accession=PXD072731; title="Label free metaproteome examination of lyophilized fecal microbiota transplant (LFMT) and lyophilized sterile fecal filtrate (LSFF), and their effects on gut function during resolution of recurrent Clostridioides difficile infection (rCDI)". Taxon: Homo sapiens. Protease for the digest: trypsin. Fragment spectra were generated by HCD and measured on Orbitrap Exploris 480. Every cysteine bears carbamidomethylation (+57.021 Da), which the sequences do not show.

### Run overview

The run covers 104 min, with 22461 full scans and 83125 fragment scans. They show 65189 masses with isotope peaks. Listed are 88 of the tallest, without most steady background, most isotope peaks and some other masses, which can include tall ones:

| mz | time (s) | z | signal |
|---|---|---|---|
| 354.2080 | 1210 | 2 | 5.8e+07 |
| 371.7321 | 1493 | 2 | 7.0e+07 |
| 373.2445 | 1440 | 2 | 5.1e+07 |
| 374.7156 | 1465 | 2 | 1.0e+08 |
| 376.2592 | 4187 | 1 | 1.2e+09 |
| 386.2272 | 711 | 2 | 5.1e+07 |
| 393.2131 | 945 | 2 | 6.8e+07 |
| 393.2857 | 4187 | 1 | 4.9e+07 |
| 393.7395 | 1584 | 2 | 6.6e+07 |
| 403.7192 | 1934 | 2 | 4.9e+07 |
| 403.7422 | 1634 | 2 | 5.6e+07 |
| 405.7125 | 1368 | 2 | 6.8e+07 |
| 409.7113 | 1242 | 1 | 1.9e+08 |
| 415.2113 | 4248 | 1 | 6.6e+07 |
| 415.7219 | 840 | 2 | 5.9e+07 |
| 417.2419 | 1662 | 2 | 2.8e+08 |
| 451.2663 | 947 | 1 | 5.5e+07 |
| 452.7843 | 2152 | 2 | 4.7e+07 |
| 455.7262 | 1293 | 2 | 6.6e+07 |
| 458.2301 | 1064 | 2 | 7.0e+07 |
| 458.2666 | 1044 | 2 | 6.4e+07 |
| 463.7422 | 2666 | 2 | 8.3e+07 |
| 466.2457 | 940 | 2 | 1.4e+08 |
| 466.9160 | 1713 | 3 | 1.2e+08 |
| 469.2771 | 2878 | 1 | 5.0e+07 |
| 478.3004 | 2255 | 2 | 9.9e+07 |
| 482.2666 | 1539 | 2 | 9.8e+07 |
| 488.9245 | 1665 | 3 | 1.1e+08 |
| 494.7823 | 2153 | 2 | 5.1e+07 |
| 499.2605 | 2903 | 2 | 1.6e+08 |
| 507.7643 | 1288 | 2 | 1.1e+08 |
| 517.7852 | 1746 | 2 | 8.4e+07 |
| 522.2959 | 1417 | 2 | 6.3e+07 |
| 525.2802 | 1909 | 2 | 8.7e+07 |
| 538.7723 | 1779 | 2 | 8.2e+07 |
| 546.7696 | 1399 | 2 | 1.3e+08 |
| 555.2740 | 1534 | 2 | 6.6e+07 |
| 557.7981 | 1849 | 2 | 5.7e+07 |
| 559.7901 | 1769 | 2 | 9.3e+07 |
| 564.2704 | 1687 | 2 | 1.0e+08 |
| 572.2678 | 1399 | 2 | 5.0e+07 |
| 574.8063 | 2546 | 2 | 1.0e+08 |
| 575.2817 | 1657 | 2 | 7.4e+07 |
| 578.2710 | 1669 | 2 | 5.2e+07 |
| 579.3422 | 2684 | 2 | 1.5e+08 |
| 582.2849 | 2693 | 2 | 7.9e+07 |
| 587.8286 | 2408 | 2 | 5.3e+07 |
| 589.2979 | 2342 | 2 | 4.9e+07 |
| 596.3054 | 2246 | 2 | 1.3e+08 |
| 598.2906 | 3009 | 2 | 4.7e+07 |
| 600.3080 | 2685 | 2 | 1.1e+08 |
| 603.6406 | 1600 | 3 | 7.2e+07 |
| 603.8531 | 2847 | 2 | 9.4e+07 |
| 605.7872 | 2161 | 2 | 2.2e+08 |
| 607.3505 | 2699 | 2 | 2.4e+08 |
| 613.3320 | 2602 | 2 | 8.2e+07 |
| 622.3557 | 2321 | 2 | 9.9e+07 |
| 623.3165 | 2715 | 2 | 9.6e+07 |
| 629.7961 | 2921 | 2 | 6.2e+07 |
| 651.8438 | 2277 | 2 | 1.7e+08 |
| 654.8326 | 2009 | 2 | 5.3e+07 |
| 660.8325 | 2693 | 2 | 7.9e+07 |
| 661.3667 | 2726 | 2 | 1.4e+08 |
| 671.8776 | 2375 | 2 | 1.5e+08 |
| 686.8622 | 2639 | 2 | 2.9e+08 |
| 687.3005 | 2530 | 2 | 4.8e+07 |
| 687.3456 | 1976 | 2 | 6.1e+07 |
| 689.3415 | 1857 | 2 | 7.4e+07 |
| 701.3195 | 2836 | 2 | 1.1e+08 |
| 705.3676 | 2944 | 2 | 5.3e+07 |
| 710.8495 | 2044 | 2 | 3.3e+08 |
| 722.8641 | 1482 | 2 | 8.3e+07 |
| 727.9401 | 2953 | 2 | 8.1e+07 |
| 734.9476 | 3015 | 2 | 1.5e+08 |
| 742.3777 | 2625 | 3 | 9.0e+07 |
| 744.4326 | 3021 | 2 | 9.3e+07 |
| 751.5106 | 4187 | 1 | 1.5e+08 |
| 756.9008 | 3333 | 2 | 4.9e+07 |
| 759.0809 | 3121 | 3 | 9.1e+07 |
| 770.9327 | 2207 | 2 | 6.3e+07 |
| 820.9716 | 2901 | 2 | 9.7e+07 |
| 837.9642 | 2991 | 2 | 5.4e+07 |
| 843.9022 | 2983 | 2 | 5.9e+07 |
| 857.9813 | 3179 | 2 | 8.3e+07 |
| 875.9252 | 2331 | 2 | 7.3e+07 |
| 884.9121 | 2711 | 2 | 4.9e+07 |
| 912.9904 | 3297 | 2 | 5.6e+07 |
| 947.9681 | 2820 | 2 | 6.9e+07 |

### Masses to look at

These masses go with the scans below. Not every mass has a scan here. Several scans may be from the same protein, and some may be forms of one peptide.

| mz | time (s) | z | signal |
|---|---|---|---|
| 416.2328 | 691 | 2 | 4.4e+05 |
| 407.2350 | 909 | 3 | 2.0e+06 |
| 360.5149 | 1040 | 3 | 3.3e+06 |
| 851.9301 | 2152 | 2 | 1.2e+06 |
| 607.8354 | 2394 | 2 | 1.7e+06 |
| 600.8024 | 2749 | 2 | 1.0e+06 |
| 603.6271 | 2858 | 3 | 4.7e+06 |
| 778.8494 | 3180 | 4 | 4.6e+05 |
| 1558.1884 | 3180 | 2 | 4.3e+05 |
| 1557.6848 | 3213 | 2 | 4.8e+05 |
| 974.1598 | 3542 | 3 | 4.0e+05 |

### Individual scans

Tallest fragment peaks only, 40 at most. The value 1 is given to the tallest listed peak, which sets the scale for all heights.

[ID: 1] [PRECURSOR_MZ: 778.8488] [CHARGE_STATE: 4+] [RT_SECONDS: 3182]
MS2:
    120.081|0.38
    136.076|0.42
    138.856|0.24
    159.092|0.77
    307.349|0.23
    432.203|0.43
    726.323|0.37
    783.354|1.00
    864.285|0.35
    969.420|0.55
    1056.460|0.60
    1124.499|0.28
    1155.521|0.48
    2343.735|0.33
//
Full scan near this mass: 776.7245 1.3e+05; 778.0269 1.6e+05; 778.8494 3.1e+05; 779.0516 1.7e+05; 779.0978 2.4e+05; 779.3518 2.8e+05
Best match: DSCQGDSGGPVVSNGELQGIVSWGYGCAQK
Chance of being right: 0.60
Other contenders: another sequence or form - 0.40
Protein: Trypsin-2 (PRSS2, P07478), if the peptide is right
Ions assigned: immonium Y = 136.076, immonium W = 159.092, y6 = 726.323, y7 = 783.354, b9 = 864.285, y8 = 969.420, y9 = 1056.460, y10 = 1155.521

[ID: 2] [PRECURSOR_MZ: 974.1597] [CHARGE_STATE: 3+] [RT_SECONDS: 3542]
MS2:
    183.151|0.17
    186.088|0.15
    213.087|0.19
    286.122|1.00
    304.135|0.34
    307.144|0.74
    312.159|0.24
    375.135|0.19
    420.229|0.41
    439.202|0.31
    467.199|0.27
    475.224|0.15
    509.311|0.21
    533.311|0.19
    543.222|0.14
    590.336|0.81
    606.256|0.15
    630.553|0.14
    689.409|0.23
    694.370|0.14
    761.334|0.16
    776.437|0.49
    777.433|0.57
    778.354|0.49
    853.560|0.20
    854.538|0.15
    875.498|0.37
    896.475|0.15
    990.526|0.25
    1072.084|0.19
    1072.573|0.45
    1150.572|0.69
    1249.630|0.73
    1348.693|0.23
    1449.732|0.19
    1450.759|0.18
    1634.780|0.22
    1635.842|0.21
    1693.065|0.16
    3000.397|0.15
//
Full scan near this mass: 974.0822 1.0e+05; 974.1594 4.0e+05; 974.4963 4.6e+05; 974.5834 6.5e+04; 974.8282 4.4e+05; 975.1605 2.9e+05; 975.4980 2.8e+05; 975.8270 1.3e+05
Best match: ATMYPDVPIGQLGQTVVCDVSVGLICK
Chance of being right: 0.99
Protein: Mucin-2 (MUC2, Q02817)
Ions assigned: int. GQ = 186.088, int. PD = 213.087, b3-H2O = 286.122, b3 = 304.135, y2 = 307.144, int. PDV = 312.159, int. VCD = 375.135, y3 = 420.229, a4 = 439.202, b4 = 467.199, int. YPDV = 475.224, int. PIGQL = 509.311, y4 = 533.311, y5 = 590.336, y6 = 689.409, y7 = 776.437, b7 = 778.354, y8 = 875.498, y9 = 990.526, y20++ = 1072.084, y10 = 1150.572, y11 = 1249.630, y12 = 1348.693, y13 = 1449.732

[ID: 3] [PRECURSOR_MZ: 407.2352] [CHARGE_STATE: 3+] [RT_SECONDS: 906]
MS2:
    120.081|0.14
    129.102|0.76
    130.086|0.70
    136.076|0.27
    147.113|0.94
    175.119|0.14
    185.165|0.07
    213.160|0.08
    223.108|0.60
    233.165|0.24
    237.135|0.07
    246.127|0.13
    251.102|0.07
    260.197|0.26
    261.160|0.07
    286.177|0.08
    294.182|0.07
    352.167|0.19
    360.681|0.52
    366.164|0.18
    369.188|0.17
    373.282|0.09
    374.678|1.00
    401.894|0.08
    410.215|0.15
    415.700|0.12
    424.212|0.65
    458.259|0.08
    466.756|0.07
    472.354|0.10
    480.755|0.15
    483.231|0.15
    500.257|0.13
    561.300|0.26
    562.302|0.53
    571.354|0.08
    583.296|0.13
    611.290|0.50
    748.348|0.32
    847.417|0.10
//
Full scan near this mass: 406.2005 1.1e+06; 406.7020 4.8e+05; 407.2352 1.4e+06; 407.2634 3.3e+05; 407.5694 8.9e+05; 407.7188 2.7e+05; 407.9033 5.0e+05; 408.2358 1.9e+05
Best match: RPDNQHVILK
Chance of being right: 0.99
Protein: Mucin-2 (MUC2, Q02817)
Ions assigned: y1-H2O = 129.102, y1-NH3 = 130.086, y1 = 147.113, int. VI-CO = 185.165, int. VI = 213.160, b2-NH3 = 237.135, y2 = 260.197, b6-NH3++ = 366.164, b3 = 369.188, y3 = 373.282, b6++ = 374.678, b7-NH3++ = 415.700, b7++ = 424.212, y4 = 472.354, b8++ = 480.755, b4 = 483.231, a5 = 583.296, b5 = 611.290, b6 = 748.348, b7 = 847.417

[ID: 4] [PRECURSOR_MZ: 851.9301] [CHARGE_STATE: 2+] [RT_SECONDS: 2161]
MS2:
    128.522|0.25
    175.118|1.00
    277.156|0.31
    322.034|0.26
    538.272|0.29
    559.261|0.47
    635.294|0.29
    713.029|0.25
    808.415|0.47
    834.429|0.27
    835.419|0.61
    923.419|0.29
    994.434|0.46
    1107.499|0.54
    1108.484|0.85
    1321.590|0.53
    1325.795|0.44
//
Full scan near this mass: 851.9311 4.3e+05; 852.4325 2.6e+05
Best match: unknown

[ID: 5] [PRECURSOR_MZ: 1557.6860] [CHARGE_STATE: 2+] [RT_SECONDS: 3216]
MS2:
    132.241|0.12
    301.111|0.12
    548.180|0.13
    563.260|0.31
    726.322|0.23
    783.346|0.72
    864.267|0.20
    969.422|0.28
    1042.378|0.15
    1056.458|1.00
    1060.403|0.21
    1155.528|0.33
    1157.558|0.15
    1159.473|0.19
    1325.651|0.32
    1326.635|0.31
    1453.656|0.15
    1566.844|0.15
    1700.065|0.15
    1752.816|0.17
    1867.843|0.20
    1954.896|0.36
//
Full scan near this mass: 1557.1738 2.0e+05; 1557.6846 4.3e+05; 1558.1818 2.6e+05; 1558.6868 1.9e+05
Best match: DSCQGDSGGPVVSN(+0.98)GELQGIVSWGYGCAQK as its M+1 isotope
Chance of being right: 0.85
Other contenders: another sequence or form - 0.15
Protein: Trypsin-2 (PRSS2, P07478)
Ions assigned: b5 = 548.180, y5 = 563.260, y6 = 726.322, y7 = 783.346, b9 = 864.267, y8 = 969.422, b11-H2O = 1042.378, y9 = 1056.458, b11 = 1060.403, y10 = 1155.528, b12 = 1159.473, y12 = 1325.651, y16 = 1752.816, y17 = 1867.843, y18 = 1954.896

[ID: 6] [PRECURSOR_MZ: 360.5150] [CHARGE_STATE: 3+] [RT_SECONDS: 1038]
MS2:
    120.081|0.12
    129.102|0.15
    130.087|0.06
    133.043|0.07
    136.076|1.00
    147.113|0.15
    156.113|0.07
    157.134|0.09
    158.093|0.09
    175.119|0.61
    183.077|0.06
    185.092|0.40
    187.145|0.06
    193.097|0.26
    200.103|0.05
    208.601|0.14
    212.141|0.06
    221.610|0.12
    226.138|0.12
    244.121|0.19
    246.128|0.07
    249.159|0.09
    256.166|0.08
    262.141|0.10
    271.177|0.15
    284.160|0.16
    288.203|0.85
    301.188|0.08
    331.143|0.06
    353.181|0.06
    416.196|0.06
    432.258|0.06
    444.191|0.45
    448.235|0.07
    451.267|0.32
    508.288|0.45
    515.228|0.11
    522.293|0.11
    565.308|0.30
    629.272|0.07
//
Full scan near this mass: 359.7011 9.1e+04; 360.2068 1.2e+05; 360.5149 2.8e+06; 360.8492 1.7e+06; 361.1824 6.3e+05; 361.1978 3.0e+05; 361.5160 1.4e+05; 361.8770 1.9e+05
Best match: GAGWAEGYLR
Chance of being right: 0.55
Other contenders: another sequence or form - 0.45
Protein: Cadherin-related family member 2 (CDHR2, Q9BYE9), if the peptide is right
Ions assigned: immonium Y = 136.076, a3 = 158.093, y1 = 175.119, y3++ = 226.138, y2-NH3 = 271.177, y2 = 288.203, int. GWAE = 444.191, y3 = 451.267, y4 = 508.288, b7 = 629.272

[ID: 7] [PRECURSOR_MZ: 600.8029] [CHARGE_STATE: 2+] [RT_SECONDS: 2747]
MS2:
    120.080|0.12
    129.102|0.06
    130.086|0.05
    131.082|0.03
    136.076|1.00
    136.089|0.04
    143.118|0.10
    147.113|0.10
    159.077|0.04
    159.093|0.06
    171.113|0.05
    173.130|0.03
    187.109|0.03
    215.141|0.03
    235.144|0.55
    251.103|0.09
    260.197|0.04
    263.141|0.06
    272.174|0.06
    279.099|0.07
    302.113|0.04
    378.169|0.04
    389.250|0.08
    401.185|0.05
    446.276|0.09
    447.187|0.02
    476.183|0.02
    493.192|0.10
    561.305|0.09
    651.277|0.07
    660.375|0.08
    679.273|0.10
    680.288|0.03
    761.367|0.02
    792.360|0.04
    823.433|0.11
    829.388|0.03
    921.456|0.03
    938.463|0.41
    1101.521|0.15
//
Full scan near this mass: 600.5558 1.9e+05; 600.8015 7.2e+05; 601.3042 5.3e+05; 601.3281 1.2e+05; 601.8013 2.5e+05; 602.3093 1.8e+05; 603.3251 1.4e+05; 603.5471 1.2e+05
Best match: VYN(+0.98)YVDWIK
Chance of being right: 0.99
Protein: Trypsin-2 (PRSS2, P07478) (or a close relative)
Ions assigned: y1-H2O = 129.102, y1-NH3 = 130.086, immonium Y = 136.076, y1 = 147.113, immonium W = 159.093, a2 = 235.144, int. YN(+0.98)-CO = 251.103, y2 = 260.197, b2 = 263.141, int. YN(+0.98) = 279.099, int. DW = 302.113, b3 = 378.169, int. VDW = 401.185, y3 = 446.276, int. N(+0.98)YVD = 493.192, y4 = 561.305, y5 = 660.375, y6 = 823.433, y7 = 938.463, y8 = 1101.521

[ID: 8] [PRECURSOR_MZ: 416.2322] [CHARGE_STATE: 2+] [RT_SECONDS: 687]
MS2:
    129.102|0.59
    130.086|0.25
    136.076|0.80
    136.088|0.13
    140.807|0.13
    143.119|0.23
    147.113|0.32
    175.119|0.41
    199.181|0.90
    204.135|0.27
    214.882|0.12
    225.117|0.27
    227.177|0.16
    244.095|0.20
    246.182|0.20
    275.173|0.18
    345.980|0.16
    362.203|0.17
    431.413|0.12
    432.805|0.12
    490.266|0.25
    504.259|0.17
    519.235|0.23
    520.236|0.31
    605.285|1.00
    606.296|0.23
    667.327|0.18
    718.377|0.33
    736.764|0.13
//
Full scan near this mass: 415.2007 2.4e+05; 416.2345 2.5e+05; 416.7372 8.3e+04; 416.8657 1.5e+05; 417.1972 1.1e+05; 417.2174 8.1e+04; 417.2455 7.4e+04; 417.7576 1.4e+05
Best match: LLDQSQK
Chance of being right: 0.70
Other contenders: LLQDSQK - 0.20; ILDSEVR - 0.05
Different peptides fit this precursor.
Protein: Centrosomal protein of 290 kDa (CEP290, O15078), if the peptide is right
Ions assigned (best match): y1-H2O = 129.102, y1-NH3 = 130.086, y1 = 147.113, a2 = 199.181, b2 = 227.177, int. DQ = 244.095, y2 = 275.173, y3 = 362.203, y4 = 490.266, y5 = 605.285, y6 = 718.377

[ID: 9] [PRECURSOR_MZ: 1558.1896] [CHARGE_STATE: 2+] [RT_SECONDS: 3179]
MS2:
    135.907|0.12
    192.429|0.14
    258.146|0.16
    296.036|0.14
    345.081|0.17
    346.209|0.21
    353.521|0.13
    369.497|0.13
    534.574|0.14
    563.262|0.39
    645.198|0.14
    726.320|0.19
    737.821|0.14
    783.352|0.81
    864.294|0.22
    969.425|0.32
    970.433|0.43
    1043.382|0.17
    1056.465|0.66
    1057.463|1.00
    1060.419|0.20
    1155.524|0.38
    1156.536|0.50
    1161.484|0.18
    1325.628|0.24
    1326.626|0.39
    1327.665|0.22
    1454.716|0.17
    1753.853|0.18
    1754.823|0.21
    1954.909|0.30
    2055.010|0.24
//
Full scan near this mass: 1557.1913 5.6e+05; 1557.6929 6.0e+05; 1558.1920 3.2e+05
Best match: DSCQGDSGGPVVSN(+0.98)GELQGIVSWGYGCAQK as its M+2 isotope
Chance of being right: 0.75
Other contenders: DSCQGDSGGPVVSNGELQ(+0.98)GIVSWGYGCAQK as its M+2 isotope - 0.15
Protein: Trypsin-2 (PRSS2, P07478)
Ions assigned (best match): y2-NH3 = 258.146, b3-H2O = 345.081, y3 = 346.209, y5 = 563.262, b6-H2O = 645.198, y6 = 726.320, y7 = 783.352, b9 = 864.294, y8 = 969.425, y8 13C = 970.433, b11-NH3 = 1043.382, y9 = 1056.465, y9 13C = 1057.463, b11 = 1060.419, y10 = 1155.524, y10 13C = 1156.536, y12 = 1325.628, y12 13C = 1326.626, y18 = 1954.909

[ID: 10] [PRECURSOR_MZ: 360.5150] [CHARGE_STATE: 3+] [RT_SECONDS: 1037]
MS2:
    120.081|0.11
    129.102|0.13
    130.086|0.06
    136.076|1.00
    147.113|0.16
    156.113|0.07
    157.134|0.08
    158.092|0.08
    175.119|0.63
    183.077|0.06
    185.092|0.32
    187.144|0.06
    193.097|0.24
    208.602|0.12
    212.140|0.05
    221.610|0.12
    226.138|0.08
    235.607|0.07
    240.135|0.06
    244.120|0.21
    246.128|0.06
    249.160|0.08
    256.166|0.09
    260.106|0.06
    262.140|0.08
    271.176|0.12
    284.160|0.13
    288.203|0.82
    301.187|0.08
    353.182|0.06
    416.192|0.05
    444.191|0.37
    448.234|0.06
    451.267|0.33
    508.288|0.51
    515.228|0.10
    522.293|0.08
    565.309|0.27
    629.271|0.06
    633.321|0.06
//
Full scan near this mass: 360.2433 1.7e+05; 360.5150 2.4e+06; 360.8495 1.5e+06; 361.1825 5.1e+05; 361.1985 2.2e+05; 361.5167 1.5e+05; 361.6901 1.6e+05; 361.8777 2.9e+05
Best match: GAGWAEGYLR
Chance of being right: 0.55
Other contenders: another sequence or form - 0.45
Protein: Cadherin-related family member 2 (CDHR2, Q9BYE9), if the peptide is right
Ions assigned: immonium Y = 136.076, a3 = 158.092, y1 = 175.119, y3++ = 226.138, y2-NH3 = 271.176, y2 = 288.203, int. GWAE = 444.191, y3 = 451.267, y4 = 508.288, b7 = 629.271

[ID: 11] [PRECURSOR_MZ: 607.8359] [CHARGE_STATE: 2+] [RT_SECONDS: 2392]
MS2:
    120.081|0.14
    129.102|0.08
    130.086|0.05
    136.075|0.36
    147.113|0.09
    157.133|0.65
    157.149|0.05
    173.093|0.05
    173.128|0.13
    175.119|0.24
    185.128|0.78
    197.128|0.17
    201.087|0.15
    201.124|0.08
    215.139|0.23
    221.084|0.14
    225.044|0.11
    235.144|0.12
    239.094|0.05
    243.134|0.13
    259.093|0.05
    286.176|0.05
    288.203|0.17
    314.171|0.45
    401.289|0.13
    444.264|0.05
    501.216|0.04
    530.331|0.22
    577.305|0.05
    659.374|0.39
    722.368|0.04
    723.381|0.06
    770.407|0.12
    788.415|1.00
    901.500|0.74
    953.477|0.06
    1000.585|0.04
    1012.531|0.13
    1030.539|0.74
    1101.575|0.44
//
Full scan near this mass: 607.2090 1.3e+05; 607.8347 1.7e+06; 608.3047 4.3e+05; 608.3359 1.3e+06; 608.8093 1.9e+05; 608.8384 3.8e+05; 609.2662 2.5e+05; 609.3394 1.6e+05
Best match: LAELEEALQKA
Chance of being right: 0.99
Protein: Keratin, type II cytoskeletal 5 (KRT5, P13647) (or a close relative), a common contaminant
Ions assigned: a2 = 157.133, int. AE-CO = 173.093, b2 = 185.128, int. AE = 201.087, y2-NH3 = 201.124, int. EL-CO = 215.139, int. EL = 243.134, int. EE = 259.093, a3 = 286.176, b3 = 314.171, int. ELEE = 501.216, y5 = 530.331, y6 = 659.374, y7-H2O = 770.407, y7 = 788.415, y8 = 901.500, y9-H2O = 1012.531, y9 = 1030.539, y10 = 1101.575

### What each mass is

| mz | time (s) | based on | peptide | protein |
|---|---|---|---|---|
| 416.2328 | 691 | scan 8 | LLDQSQK (uncertain) | CEP290, if the peptide is right |
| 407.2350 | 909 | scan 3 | RPDNQHVILK | MUC2 |
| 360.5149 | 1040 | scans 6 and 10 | GAGWAEGYLR (uncertain) | CDHR2, if the peptide is right |
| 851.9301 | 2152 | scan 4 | no label | - |
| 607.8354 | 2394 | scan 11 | LAELEEALQKA | KRT5 (or a close relative), a contaminant |
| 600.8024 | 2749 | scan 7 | VYN(+0.98)YVDWIK | PRSS2 (or a close relative) |
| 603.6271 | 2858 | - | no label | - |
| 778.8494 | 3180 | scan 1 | DSCQGDSGGPVVSNGELQGIVSWGYGCAQK (uncertain) | PRSS2, if the peptide is right |
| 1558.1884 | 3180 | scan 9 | DSCQGDSGGPVVSN(+0.98)GELQGIVSWGYGCAQK as its M+2 isotope (uncertain) | PRSS2 |
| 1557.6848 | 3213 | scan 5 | DSCQGDSGGPVVSN(+0.98)GELQGIVSWGYGCAQK as its M+1 isotope | PRSS2 |
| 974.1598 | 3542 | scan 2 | ATMYPDVPIGQLGQTVVCDVSVGLICK | MUC2 |

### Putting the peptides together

- Scans 2 and 3: 2 peptides of Mucin-2 (MUC2, Q02817). These scans cover residues 1825-1851 and 5109-5118 of its 5289 residues.
- Scans 5, 7 and 9: 2 peptides of Trypsin-2 (PRSS2, P07478). These scans cover residues 194-223 and 232-240 of its 247 residues. 1 of the peptides could also come from a close relative. Scan 1 may belong here too.